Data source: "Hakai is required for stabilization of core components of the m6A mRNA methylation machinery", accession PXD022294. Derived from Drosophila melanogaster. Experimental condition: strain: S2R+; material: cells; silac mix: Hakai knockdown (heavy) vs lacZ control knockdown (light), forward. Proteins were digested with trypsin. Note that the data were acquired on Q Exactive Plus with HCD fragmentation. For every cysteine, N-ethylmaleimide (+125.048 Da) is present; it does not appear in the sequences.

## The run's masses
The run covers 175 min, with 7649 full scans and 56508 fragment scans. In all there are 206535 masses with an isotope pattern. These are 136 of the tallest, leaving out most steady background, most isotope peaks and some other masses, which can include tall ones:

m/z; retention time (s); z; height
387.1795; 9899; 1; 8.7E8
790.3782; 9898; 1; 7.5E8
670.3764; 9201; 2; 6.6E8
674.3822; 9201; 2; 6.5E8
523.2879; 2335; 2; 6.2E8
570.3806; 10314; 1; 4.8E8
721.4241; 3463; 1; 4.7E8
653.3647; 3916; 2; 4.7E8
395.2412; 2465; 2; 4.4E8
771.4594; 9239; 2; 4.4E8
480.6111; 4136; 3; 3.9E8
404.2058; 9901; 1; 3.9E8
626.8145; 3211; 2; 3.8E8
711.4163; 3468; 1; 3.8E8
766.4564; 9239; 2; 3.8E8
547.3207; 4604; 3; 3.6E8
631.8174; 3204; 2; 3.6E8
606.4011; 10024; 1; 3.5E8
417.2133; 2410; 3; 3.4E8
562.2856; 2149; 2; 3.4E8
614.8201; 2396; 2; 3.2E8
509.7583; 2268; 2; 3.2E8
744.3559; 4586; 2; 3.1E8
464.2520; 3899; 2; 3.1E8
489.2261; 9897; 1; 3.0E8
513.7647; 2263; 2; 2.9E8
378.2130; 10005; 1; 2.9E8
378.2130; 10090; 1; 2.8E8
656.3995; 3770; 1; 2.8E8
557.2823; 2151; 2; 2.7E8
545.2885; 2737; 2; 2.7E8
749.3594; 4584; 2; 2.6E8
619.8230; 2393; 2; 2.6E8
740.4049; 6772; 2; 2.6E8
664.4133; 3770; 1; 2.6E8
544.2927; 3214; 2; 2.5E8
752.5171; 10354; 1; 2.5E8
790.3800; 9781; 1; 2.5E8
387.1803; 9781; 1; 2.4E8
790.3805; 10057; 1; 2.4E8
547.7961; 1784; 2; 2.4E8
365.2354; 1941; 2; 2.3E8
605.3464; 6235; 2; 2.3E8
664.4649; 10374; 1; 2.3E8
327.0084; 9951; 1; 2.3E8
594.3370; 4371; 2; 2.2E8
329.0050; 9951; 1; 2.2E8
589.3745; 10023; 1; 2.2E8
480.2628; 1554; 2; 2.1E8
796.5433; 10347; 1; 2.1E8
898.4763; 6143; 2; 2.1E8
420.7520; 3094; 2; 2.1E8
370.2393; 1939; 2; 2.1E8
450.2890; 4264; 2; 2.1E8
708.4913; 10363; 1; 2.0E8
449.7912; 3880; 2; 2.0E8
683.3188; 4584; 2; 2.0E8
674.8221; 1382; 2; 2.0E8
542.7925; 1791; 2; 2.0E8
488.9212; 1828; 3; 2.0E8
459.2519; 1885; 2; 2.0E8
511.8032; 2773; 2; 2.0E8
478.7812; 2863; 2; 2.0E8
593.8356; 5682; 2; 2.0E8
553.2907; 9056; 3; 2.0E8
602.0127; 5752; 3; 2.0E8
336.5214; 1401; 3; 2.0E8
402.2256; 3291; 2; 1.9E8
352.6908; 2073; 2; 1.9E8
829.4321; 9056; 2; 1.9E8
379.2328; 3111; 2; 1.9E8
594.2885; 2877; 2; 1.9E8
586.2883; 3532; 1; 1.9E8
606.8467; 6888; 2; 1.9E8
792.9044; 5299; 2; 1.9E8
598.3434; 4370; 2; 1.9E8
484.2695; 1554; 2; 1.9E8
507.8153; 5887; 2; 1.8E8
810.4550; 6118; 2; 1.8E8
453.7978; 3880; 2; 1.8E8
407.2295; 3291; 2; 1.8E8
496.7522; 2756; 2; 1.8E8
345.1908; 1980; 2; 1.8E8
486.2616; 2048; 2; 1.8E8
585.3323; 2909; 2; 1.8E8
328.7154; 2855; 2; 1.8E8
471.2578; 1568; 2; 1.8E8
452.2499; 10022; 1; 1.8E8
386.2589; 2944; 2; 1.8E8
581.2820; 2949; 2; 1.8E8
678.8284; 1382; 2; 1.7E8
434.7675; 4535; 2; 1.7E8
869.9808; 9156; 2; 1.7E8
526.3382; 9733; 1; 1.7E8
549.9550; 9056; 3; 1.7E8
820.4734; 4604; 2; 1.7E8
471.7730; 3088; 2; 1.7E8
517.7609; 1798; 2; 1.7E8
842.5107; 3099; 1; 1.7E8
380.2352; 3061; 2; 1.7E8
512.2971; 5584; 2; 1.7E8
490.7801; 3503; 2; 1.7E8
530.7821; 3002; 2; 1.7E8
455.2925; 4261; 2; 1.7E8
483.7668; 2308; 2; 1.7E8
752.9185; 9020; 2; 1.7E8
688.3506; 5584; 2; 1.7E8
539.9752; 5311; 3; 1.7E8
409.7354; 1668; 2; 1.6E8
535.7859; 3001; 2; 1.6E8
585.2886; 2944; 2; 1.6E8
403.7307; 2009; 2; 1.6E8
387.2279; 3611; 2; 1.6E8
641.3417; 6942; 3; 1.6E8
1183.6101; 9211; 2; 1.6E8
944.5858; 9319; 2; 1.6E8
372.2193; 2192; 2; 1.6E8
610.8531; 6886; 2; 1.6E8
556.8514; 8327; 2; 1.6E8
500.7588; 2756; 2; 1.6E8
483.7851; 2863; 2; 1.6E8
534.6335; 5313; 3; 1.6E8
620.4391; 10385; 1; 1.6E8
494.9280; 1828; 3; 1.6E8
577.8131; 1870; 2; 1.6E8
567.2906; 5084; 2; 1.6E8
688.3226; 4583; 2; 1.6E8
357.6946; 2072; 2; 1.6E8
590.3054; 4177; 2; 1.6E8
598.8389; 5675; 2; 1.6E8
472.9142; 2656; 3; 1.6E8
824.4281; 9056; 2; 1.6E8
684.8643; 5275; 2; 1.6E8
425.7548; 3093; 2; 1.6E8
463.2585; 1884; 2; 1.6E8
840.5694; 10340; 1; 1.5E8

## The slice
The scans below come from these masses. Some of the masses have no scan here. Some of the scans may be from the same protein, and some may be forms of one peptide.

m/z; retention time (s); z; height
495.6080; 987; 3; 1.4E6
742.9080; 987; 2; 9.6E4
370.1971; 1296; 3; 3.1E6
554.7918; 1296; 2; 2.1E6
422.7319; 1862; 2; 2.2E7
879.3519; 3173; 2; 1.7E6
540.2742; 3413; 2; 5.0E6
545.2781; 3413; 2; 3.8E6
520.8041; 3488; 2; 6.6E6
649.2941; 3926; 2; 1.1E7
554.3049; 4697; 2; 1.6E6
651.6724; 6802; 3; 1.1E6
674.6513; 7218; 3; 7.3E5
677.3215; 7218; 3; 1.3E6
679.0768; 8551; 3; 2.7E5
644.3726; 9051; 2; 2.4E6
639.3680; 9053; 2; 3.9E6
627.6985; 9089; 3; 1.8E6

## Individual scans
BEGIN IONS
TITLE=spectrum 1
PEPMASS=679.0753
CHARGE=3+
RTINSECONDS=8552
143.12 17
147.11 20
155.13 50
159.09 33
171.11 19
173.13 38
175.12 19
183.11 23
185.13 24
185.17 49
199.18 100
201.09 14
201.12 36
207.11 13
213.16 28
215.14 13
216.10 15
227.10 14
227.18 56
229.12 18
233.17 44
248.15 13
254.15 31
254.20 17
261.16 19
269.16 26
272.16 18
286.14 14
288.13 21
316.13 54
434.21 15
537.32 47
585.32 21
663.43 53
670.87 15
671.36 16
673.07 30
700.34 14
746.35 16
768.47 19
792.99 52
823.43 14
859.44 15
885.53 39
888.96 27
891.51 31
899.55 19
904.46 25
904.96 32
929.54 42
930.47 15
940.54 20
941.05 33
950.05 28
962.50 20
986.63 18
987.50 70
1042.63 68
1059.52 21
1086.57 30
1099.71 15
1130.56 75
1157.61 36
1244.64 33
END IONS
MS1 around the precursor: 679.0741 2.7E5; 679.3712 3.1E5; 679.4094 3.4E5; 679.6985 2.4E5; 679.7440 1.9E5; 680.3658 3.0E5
Rank 1: K(+8)EANPFQILGLR(+10)PWLVK(+8) (prob. 0.99)
Protein: Probable ATP-dependent RNA helicase Dbp45A (Dbp45A, Q07886)
Fragment matches: {"y1": 155.13, "y2": 254.20, "y8": 986.63, "y9": 1099.71, "y13 2+": 792.99, "y15 2+": 885.53, "y16 2+": 950.05, "b7": 823.43, "b15 2+": 891.51, "b16 2+": 941.05, "b2-H2O": 248.15, "b4-NH3": 434.21, "parent-H2O 3+": 673.07, "imm W": 159.09}

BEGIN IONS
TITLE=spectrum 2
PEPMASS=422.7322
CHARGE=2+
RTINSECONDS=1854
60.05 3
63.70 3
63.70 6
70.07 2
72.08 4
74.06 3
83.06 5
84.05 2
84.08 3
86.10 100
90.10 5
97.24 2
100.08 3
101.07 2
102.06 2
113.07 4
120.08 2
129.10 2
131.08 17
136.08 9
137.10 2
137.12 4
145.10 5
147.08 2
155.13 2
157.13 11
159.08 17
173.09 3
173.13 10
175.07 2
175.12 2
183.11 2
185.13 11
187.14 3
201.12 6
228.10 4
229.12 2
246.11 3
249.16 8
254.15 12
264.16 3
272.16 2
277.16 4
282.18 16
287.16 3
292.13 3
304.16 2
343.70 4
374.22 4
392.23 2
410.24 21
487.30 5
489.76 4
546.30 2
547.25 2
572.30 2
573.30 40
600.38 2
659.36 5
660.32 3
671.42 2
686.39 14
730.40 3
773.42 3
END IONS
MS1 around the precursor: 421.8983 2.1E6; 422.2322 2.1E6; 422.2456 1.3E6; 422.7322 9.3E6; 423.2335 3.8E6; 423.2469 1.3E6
Rank 1: ALLQDER (prob. 0.55)
Protein: Probable ATP-dependent RNA helicase Dbp45A (Dbp45A, Q07886), if the peptide is right
Fragment matches: {"y1": 175.12, "y2": 304.16, "y4": 547.25, "y6": 773.42, "b2": 185.13, "a2": 157.13, "imm E-H2O": 84.05, "imm L/I": 86.10, "imm Q": 101.07, "imm E": 102.06}

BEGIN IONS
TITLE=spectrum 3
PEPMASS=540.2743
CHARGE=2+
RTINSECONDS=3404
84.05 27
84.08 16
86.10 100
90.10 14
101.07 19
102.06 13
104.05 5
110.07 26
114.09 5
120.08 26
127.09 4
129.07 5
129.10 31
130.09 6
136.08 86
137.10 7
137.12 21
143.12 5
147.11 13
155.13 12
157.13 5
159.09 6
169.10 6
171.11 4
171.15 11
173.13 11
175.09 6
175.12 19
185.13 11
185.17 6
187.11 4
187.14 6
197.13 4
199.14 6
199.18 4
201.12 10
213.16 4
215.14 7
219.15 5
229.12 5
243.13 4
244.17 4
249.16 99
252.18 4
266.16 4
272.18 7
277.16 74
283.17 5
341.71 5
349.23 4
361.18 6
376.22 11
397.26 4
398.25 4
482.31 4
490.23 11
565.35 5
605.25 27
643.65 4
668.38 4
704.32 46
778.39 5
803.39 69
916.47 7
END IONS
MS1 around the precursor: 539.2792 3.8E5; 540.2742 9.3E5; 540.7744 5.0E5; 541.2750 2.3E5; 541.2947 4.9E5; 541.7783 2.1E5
Rank 1: YLVVDEADR (prob. 0.99)
Protein: Probable ATP-dependent RNA helicase Dbp45A (Dbp45A, Q07886)
Fragment matches: {"y1": 175.12, "y3": 361.18, "y4": 490.23, "y5": 605.25, "y6": 704.32, "y7": 803.39, "y8": 916.47, "b2": 277.16, "b3": 376.22, "a2": 249.16, "internal VV-CO": 171.15, "internal LV-CO": 185.17, "internal VV": 199.14, "internal LV": 213.16, "imm E-H2O": 84.05, "imm L/I": 86.10, "imm E": 102.06, "imm Y": 136.08}

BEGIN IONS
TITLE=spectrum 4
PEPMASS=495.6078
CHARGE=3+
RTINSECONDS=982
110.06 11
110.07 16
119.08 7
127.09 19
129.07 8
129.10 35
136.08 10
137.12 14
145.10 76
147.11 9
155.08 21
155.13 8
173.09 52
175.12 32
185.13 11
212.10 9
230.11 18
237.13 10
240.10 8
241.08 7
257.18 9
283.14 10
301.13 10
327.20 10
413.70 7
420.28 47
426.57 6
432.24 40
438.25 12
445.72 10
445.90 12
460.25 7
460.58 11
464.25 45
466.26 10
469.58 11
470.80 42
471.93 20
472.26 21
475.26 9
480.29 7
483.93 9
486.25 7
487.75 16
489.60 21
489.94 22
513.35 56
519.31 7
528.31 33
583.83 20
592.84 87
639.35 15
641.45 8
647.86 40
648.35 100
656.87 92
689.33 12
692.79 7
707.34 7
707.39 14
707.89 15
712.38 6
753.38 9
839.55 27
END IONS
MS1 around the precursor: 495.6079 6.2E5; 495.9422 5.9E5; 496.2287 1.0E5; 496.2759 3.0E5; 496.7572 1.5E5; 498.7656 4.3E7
Rank 1: ATQEDTPTKPLKR (prob. 0.99)
Protein: Probable ATP-dependent RNA helicase Dbp45A (Dbp45A, Q07886)
Fragment matches: {"y1": 175.12, "y4": 513.35, "y4 2+": 257.18, "y5": 641.45, "y7": 839.55, "y7 2+": 420.28, "y8 2+": 470.80, "y9 2+": 528.31, "y10 2+": 592.84, "y11 2+": 656.87, "y11 3+": 438.25, "y12 2+": 707.39, "y12 3+": 471.93, "b2": 173.09, "y9-H2O 2+": 519.31, "y10-H2O 2+": 583.83, "y11-H2O 2+": 647.86, "y11-NH3 2+": 648.35, "b2-H2O": 155.08, "b3-H2O": 283.14, "a2": 145.10, "parent-H2O 3+": 489.60, "internal TQ-H2O": 212.10, "internal TQ": 230.11, "internal PTK": 327.20, "y12 3+ M+1": 472.26, "parent-H2O 3+ M+1": 489.94, "y12 2+ M+1": 707.89}

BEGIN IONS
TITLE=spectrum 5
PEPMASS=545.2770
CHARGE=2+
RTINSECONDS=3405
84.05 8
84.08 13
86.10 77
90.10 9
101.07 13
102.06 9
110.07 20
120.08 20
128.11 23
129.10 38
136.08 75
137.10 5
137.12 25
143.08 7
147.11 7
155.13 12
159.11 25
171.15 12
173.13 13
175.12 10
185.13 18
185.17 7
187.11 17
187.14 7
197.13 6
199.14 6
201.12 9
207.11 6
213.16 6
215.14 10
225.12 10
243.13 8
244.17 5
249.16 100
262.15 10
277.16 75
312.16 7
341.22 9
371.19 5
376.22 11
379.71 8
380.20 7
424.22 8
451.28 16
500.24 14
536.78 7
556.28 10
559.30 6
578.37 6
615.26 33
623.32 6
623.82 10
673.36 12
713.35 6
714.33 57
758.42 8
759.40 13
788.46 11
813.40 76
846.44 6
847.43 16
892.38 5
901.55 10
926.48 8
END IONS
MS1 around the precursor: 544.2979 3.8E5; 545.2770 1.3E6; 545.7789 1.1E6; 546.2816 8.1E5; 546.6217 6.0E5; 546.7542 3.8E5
Compared with scan 3, this peptide measures about 10.01 Da heavier. The peaks in common include scan 3's b2 and b3. Shifted by that mass: scan 3's y1 to 185.13, y3 to 371.19, y4 to 500.24, y5 to 615.26, y6 to 714.33.
Rank 1: YLVVDEADR(+10) (prob. 0.99)
Protein: Probable ATP-dependent RNA helicase Dbp45A (Dbp45A, Q07886)
Fragment matches: {"y1": 185.13, "y3": 371.19, "y4": 500.24, "y5": 615.26, "y6": 714.33, "y7": 813.40, "y8": 926.48, "b2": 277.16, "b3": 376.22, "a2": 249.16, "internal VV-CO": 171.15, "internal LV-CO": 185.17, "internal VV": 199.14, "internal LV": 213.16, "imm E-H2O": 84.05, "imm L/I": 86.10, "imm E": 102.06, "imm Y": 136.08}

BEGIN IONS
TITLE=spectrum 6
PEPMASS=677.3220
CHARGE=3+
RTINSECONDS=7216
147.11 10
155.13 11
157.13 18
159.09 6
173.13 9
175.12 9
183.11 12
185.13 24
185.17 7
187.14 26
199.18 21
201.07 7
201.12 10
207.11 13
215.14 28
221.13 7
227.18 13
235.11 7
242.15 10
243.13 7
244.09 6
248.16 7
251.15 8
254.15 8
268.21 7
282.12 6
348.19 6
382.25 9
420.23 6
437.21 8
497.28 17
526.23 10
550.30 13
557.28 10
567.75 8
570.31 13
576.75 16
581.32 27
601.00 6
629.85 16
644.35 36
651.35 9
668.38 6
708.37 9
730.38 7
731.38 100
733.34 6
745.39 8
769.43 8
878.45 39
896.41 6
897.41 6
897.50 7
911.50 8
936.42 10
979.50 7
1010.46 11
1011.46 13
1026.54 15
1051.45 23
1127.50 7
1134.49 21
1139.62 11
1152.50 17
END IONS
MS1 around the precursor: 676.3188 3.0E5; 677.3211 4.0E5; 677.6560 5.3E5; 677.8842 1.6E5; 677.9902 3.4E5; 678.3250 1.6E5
Rank 1: LADHLTGCDTFSFDNLK(+8) (prob. 0.99)
Protein: Probable ATP-dependent RNA helicase Dbp45A (Dbp45A, Q07886)
Fragment matches: {"y1": 155.13, "y2": 268.21, "y3": 382.25, "y4": 497.28, "y5": 644.35, "y6": 731.38, "y7": 878.45, "y8": 979.50, "b2": 185.13, "b4": 437.21, "b5": 550.30, "b6": 651.35, "b7": 708.37, "b8": 936.42, "b9": 1051.45, "b9 2+": 526.23, "b10": 1152.50, "b10 2+": 576.75, "b10-H2O": 1134.49, "b10-H2O 2+": 567.75, "a2": 157.13, "internal LT-CO": 187.14, "internal FS-CO": 207.11, "internal LT": 215.14, "internal FS": 235.11, "internal HL": 251.15}

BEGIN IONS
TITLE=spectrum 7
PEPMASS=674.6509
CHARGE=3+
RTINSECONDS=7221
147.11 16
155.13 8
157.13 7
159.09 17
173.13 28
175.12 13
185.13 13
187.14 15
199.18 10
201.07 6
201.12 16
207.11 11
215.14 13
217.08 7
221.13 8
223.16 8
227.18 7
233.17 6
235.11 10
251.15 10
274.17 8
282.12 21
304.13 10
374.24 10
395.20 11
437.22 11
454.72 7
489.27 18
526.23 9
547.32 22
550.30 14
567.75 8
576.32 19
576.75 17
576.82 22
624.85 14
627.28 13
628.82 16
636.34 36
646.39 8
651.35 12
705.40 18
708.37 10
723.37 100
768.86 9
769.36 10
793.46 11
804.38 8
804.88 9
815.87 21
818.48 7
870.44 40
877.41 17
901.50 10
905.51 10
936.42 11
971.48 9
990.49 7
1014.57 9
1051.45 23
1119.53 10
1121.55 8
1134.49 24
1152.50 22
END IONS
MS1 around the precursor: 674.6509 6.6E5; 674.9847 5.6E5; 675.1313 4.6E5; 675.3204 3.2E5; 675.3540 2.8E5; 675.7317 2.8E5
Relative to scan 6, the neutral mass is about 8.01 Da lighter. Shared peaks include scan 6's b5, b6, b7, b8, b9, b9 2+, b10 and b10 2+. Moved by the same mass: that scan's y1 to 147.11, y3 to 374.24, y4 to 489.27, y5 to 636.34, y6 to 723.37.
Rank 1: LADHLTGCDTFSFDNLK (prob. 0.99)
Protein: Probable ATP-dependent RNA helicase Dbp45A (Dbp45A, Q07886)
Fragment matches: {"y1": 147.11, "y3": 374.24, "y4": 489.27, "y5": 636.34, "y6": 723.37, "y7": 870.44, "y8": 971.48, "b2": 185.13, "b4": 437.22, "b5": 550.30, "b6": 651.35, "b7": 708.37, "b8": 936.42, "b9": 1051.45, "b9 2+": 526.23, "b10": 1152.50, "b10 2+": 576.75, "b10-H2O": 1134.49, "b10-H2O 2+": 567.75, "a2": 157.13, "internal LT-CO": 187.14, "internal FS-CO": 207.11, "internal LT": 215.14, "internal DT": 217.08, "internal HL-CO": 223.16, "internal FS": 235.11, "internal HL": 251.15}

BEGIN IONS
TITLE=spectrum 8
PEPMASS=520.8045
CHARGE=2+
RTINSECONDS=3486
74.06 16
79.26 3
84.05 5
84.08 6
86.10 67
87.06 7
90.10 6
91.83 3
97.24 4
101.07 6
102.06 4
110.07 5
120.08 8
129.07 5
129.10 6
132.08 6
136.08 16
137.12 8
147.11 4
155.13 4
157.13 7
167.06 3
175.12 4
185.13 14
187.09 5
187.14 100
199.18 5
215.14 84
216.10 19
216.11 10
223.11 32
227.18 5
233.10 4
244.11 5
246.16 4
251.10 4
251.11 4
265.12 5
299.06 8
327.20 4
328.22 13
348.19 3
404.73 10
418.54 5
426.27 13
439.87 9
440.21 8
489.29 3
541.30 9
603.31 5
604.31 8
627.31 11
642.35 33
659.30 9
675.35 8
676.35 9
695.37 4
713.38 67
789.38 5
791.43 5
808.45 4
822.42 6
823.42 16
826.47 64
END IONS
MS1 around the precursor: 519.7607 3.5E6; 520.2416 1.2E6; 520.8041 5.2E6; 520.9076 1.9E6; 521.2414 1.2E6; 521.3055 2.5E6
Rank 1: TLIATDVAAR(+10) (prob. 0.99)
Protein: Probable ATP-dependent RNA helicase Dbp45A (Dbp45A, Q07886)
Fragment matches: {"y1": 185.13, "y3": 327.20, "y4": 426.27, "y5": 541.30, "y6": 642.35, "y7": 713.38, "y8": 826.47, "b2": 215.14, "b3": 328.22, "y7-H2O": 695.37, "y7-H2O 2+": 348.19, "y8-H2O": 808.45, "y8-H2O 2+": 404.73, "a1": 74.06, "a2": 187.14, "internal LI-CO": 199.18, "internal LI": 227.18, "imm L/I": 86.10}

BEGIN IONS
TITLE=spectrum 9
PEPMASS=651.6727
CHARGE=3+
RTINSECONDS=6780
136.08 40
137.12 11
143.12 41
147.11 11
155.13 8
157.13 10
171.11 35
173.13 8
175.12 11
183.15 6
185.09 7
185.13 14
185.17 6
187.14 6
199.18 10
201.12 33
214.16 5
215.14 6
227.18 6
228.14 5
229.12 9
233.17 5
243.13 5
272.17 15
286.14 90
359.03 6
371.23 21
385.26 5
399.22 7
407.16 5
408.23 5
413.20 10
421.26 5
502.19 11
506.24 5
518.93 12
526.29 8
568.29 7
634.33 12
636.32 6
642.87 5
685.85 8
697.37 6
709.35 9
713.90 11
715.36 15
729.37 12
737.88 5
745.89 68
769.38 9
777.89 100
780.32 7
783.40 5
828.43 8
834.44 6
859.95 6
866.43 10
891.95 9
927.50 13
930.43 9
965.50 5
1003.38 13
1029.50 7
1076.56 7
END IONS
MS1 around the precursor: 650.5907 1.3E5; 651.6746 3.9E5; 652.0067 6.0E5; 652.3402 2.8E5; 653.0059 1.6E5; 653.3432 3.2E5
Rank 1: GLDIPSVELVM(ox)NHM(ox)LPR (prob. 0.99)
Protein: Probable ATP-dependent RNA helicase Dbp45A (Dbp45A, Q07886)
Fragment matches: {"y1": 175.12, "y2": 272.17, "y3": 385.26, "y6": 783.40, "y7": 930.43, "y8": 1029.50, "y10 2+": 636.32, "y11 2+": 685.85, "y12 2+": 729.37, "y13 2+": 777.89, "y14 2+": 834.44, "y15 2+": 891.95, "b2": 171.11, "b3": 286.14, "b4": 399.22, "y7-CH4SO": 866.43, "y8-CH4SO": 965.50, "y12-CH4SO 2+": 697.37, "y13-CH4SO 2+": 745.89, "y13-NH3 2+": 769.38, "y15-CH4SO 2+": 859.95, "a2": 143.12, "a4": 371.23, "internal PS": 185.09, "internal LD-CO": 201.12, "internal EL-CO": 215.14, "internal LD": 229.12, "internal EL": 243.13, "internal DIPS": 413.20, "internal PSVEL": 526.29}

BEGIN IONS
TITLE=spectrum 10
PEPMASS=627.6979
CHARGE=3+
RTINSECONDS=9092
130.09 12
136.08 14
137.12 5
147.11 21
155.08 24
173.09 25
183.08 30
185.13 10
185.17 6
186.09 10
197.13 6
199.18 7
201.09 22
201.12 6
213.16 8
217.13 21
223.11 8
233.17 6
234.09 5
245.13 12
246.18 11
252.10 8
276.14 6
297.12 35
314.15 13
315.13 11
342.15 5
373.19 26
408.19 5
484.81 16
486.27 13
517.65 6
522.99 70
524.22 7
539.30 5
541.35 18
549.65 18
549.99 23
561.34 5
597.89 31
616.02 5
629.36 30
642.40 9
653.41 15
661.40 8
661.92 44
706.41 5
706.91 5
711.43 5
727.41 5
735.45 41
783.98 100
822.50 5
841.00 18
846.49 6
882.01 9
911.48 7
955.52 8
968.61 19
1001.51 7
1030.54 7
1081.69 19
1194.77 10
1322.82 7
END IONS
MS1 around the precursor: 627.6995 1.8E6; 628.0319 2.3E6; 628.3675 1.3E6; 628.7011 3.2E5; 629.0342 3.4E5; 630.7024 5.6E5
Rank 1: EANPFQILGLRPWLVK (prob. 0.99)
Protein: Probable ATP-dependent RNA helicase Dbp45A (Dbp45A, Q07886)
Fragment matches: {"y1": 147.11, "y2": 246.18, "y5": 642.40, "y8": 968.61, "y8 2+": 484.81, "y9": 1081.69, "y9 2+": 541.35, "y10": 1194.77, "y10 2+": 597.89, "y11": 1322.82, "y11 2+": 661.92, "y12 2+": 735.45, "y13 2+": 783.98, "y13 3+": 522.99, "y14 2+": 841.00, "b2": 201.09, "b3": 315.13, "y1-NH3": 130.09, "y11-NH3 2+": 653.41, "b2-H2O": 183.08, "b3-H2O": 297.12, "a2": 173.09, "internal LV-CO": 185.17, "internal AN": 186.09, "internal LV": 213.16, "internal PF-CO": 217.13, "internal PF": 245.13, "internal FQ": 276.14, "internal PFQ": 373.19, "internal PFQI": 486.27}

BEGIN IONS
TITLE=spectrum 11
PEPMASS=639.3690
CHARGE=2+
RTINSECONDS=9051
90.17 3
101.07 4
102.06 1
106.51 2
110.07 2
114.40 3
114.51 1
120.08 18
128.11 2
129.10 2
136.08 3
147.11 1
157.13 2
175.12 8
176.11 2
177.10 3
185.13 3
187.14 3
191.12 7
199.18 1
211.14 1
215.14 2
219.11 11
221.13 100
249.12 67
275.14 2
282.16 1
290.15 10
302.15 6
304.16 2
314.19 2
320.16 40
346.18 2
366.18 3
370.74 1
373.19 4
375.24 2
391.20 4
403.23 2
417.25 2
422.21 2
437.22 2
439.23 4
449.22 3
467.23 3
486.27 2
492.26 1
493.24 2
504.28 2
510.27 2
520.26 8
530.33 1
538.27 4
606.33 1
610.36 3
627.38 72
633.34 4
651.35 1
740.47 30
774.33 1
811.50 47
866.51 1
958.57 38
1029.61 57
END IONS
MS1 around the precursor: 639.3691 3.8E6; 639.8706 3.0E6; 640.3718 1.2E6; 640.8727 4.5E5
Rank 1: TFAFALPILER (prob. 0.99)
Protein: Probable ATP-dependent RNA helicase Dbp45A (Dbp45A, Q07886)
Fragment matches: {"y1": 175.12, "y2": 304.16, "y3": 417.25, "y4": 530.33, "y5": 627.38, "y5 2+": 314.19, "y6": 740.47, "y6 2+": 370.74, "y7": 811.50, "y8": 958.57, "y9": 1029.61, "b2": 249.12, "b3": 320.16, "b4": 467.23, "b5": 538.27, "b6": 651.35, "y5-NH3": 610.36, "b3-H2O": 302.15, "b4-H2O": 449.22, "b5-H2O": 520.26, "b6-H2O": 633.34, "a2": 221.13, "a4": 439.23, "a5": 510.27, "internal AL-CO": 157.13, "internal AL": 185.13, "internal FA-CO": 191.12, "internal LP": 211.14, "internal FA": 219.11, "internal AFA": 290.15, "internal FAF": 366.18, "internal AFAL": 403.23, "internal FAFA": 437.22, "imm E": 102.06, "imm F": 120.08}

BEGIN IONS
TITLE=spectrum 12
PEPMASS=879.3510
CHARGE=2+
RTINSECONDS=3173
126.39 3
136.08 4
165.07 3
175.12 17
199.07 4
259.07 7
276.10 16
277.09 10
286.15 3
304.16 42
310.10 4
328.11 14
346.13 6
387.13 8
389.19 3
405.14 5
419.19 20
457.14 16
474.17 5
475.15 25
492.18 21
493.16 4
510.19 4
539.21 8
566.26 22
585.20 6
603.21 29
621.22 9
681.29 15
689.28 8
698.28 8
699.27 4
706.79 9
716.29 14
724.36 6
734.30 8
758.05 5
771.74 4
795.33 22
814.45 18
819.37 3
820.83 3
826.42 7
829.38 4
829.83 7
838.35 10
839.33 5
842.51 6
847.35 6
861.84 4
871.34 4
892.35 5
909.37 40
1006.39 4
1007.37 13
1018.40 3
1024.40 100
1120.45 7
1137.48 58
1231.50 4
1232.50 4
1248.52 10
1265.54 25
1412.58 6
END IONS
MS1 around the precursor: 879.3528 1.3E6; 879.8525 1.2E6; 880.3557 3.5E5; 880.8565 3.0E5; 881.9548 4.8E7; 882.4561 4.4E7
Rank 1: ESEM(ox)QLDNNDFDER (prob. 0.99)
Protein: Probable ATP-dependent RNA helicase Dbp45A (Dbp45A, Q07886)
Fragment matches: {"y1": 175.12, "y2": 304.16, "y3": 419.19, "y4": 566.26, "y5": 681.29, "y6": 795.33, "y7": 909.37, "y8": 1024.40, "y9": 1137.48, "y10": 1265.54, "y11": 1412.58, "y11 2+": 706.79, "b3": 346.13, "b4": 493.16, "b5": 621.22, "b6": 734.30, "y2-H2O": 286.15, "y7-NH3": 892.35, "y8-H2O": 1006.39, "y8-NH3": 1007.37, "y9-NH3": 1120.45, "y10-NH3": 1248.52, "y11-NH3 2+": 698.28, "b2-H2O": 199.07, "b3-H2O": 328.11, "b4-H2O": 475.15, "b5-H2O": 603.21, "b6-H2O": 716.29, "parent-CH4SO 2+": 847.35, "internal EM(ox)-H2O": 259.07, "internal M(ox)Q": 276.10, "internal EM(ox)": 277.09, "internal EM(ox)Q-H2O": 387.13, "internal M(ox)QL": 389.19, "internal EM(ox)Q": 405.14, "internal SEM(ox)Q": 492.18}

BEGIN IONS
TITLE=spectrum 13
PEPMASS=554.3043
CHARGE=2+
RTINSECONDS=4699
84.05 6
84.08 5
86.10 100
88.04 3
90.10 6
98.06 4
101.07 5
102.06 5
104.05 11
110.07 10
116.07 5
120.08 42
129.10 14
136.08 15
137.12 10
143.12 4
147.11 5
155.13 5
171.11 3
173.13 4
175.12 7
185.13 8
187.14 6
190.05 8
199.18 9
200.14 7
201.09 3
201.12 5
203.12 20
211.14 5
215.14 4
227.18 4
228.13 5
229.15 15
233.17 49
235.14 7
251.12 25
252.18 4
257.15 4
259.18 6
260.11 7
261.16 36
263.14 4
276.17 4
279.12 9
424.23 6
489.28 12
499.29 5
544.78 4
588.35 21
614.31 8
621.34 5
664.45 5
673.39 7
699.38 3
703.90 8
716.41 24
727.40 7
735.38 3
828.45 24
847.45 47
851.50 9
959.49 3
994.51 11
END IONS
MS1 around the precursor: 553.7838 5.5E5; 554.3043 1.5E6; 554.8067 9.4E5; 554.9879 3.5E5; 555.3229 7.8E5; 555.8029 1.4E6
Rank 1: IFMQVNVTR (prob. 0.99)
Protein: Probable ATP-dependent RNA helicase Dbp45A (Dbp45A, Q07886)
Fragment matches: {"y1": 175.12, "y2": 276.17, "y4": 489.28, "y5": 588.35, "y6": 716.41, "y7": 847.45, "y7 2+": 424.23, "y8": 994.51, "b2": 261.16, "y6-NH3": 699.38, "a2": 233.17, "internal VT-CO": 173.13, "internal QV-CO": 200.14, "internal VT": 201.12, "internal QV": 228.13, "internal FM-CO": 251.12, "internal MQ": 260.11, "internal FM": 279.12, "imm Q-NH3": 84.05, "imm L/I": 86.10, "imm Q": 101.07, "imm M": 104.05, "imm F": 120.08}

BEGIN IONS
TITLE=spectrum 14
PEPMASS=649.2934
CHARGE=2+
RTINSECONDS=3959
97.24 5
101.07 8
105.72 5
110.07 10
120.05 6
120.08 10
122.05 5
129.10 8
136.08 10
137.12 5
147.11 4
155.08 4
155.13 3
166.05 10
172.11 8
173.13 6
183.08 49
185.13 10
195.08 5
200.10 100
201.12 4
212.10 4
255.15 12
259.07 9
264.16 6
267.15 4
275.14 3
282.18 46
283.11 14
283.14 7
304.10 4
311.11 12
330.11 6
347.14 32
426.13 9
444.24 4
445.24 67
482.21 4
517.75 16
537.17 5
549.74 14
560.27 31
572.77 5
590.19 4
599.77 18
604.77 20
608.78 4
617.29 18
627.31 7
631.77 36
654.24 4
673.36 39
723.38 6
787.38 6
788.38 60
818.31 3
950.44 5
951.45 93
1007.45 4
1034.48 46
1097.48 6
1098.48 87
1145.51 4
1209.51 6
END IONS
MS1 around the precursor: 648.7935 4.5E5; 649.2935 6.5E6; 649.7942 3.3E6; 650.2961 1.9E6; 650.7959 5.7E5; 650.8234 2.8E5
Rank 1: unknown

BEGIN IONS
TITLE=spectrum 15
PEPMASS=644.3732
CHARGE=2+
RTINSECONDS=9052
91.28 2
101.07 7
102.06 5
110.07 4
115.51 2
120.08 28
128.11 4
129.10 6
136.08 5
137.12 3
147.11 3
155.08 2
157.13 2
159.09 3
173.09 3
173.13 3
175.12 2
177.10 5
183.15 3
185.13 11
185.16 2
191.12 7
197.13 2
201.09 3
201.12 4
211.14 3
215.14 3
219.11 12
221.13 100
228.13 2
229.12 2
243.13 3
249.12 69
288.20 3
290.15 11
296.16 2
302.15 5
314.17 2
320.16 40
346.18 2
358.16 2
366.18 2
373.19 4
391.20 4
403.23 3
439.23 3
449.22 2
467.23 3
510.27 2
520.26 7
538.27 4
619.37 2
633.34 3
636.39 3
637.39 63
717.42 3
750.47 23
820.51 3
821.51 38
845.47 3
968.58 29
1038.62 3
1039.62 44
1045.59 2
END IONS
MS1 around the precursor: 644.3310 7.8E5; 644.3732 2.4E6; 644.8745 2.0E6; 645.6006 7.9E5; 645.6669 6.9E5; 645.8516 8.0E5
Against scan 11, this peptide measures about 10.01 Da heavier. Recurring here: scan 11's b2, b3, b4 and b5. Shifted by that mass: scan 11's y1 to 185.13, y2 to 314.17, y5 to 637.39, y6 to 750.47, y7 to 821.51.
Rank 1: TFAFALPILER(+10) (prob. 0.99)
Protein: Probable ATP-dependent RNA helicase Dbp45A (Dbp45A, Q07886)
Fragment matches: {"y1": 185.13, "y2": 314.17, "y5": 637.39, "y6": 750.47, "y7": 821.51, "y8": 968.58, "y9": 1039.62, "b2": 249.12, "b3": 320.16, "b4": 467.23, "b5": 538.27, "y2-H2O": 296.16, "b3-H2O": 302.15, "b4-H2O": 449.22, "b5-H2O": 520.26, "b6-H2O": 633.34, "a2": 221.13, "a4": 439.23, "a5": 510.27, "internal LP-CO": 183.15, "internal FA-CO": 191.12, "internal LP": 211.14, "internal LE-CO": 215.14, "internal FA": 219.11, "internal LE": 243.13, "internal AFA": 290.15, "internal FAF": 366.18, "internal AFAL": 403.23, "imm E": 102.06, "imm F": 120.08}

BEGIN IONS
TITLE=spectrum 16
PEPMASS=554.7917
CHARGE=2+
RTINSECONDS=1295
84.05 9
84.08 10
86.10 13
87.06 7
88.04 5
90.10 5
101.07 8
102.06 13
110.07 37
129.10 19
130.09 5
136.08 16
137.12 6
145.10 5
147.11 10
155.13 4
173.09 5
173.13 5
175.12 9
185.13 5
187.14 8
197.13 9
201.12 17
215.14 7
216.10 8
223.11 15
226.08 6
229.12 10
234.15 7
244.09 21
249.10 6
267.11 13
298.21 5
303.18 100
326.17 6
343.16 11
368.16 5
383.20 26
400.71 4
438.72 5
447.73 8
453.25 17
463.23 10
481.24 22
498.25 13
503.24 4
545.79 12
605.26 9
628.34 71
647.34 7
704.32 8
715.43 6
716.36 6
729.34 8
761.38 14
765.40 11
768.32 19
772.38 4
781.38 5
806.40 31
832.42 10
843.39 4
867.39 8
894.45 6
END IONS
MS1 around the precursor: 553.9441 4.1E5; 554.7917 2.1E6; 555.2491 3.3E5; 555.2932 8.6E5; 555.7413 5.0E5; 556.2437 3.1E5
Rank 1: LTEHPIDQR (prob. 0.99)
Protein: Probable ATP-dependent RNA helicase Dbp45A (Dbp45A, Q07886)
Fragment matches: {"y1": 175.12, "y2": 303.18, "y5": 628.34, "y6": 765.40, "y6 2+": 383.20, "y7": 894.45, "y7 2+": 447.73, "y8 2+": 498.25, "b2": 215.14, "b4": 481.24, "b7": 806.40, "y7-H2O 2+": 438.72, "b2-H2O": 197.13, "b3-H2O": 326.17, "b4-H2O": 463.23, "a2": 187.14, "a4": 453.25, "parent-H2O 2+": 545.79, "internal DQ-CO": 216.10, "internal DQ": 244.09, "internal EH-H2O": 249.10, "internal EH": 267.11, "internal TEH": 368.16, "imm E-H2O": 84.05, "imm L/I": 86.10, "imm D": 88.04, "imm Q": 101.07, "imm E": 102.06, "imm H": 110.07}
Another precursor seems to contribute: VEDKEQVANGEQVSK (3+, m/z 553.95): y1 147.11, b2 229.12, y2 234.15, y6 647.34, b6 729.34, y7 761.38, y8 832.42

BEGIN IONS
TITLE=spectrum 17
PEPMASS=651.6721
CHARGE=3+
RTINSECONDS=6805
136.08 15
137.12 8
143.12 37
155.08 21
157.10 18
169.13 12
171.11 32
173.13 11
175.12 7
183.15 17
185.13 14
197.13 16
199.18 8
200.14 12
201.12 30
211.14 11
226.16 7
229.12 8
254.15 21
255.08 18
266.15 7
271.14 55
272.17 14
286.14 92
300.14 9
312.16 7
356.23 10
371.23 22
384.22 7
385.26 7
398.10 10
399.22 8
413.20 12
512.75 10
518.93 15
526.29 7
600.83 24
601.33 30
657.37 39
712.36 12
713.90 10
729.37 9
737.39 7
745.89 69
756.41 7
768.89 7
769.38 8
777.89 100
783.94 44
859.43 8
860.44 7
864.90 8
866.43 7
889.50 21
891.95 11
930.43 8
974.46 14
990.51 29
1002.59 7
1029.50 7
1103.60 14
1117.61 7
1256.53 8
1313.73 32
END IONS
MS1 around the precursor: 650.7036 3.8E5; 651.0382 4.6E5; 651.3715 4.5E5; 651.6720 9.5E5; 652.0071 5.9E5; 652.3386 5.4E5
The same precursor as scan 9 and at about the same time. Recurring here: scan 9's y1, y2, y3, y7, y8, y12 2+, y13 2+ and y15 2+.
Rank 1: GLDIPSVELVM(ox)NHM(ox)LPR (prob. 0.99)
Protein: Probable ATP-dependent RNA helicase Dbp45A (Dbp45A, Q07886)
Fragment matches: {"y1": 175.12, "y2": 272.17, "y3": 385.26, "y7": 930.43, "y8": 1029.50, "y12 2+": 729.37, "y13 2+": 777.89, "y15 2+": 891.95, "b2": 171.11, "b3": 286.14, "b4": 399.22, "y7-CH4SO": 866.43, "y13-CH4SO 2+": 745.89, "y13-H2O 2+": 768.89, "y13-NH3 2+": 769.38, "a2": 143.12, "a4": 371.23, "internal DIPS": 413.20, "internal PSVEL": 526.29}

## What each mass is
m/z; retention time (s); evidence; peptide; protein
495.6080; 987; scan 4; ATQEDTPTKPLKR; Dbp45A
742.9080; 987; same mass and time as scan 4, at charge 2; ATQEDTPTKPLKR; Dbp45A
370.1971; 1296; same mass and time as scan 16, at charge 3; LTEHPIDQR; Dbp45A
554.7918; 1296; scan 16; LTEHPIDQR; Dbp45A
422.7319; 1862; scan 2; ALLQDER (uncertain); Dbp45A, if the peptide is right
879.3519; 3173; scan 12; ESEM(ox)QLDNNDFDER; Dbp45A
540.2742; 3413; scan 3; YLVVDEADR; Dbp45A
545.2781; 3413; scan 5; YLVVDEADR(+10); Dbp45A
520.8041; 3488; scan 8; TLIATDVAAR(+10); Dbp45A
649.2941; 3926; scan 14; unknown; -
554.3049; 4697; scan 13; IFMQVNVTR; Dbp45A
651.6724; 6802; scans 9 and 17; GLDIPSVELVM(ox)NHM(ox)LPR; Dbp45A
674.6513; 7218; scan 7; LADHLTGCDTFSFDNLK; Dbp45A
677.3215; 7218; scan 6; LADHLTGCDTFSFDNLK(+8); Dbp45A
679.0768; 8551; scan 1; K(+8)EANPFQILGLR(+10)PWLVK(+8); Dbp45A
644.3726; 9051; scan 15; TFAFALPILER(+10); Dbp45A
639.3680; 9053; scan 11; TFAFALPILER; Dbp45A
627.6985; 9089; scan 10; EANPFQILGLRPWLVK; Dbp45A

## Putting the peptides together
- Scans 1, 3, 4, 5, 6, 7, 8, 9, 10, 11, 12, 13, 15, 16 and 17: 11 peptides of Probable ATP-dependent RNA helicase Dbp45A (Dbp45A, Q07886). These scans cover residues 4-20, 58-68, 136-161, 304-330, 375-383, 388-396, 398-411 and 489-501 of its 521 residues. Scan 2 may belong here too.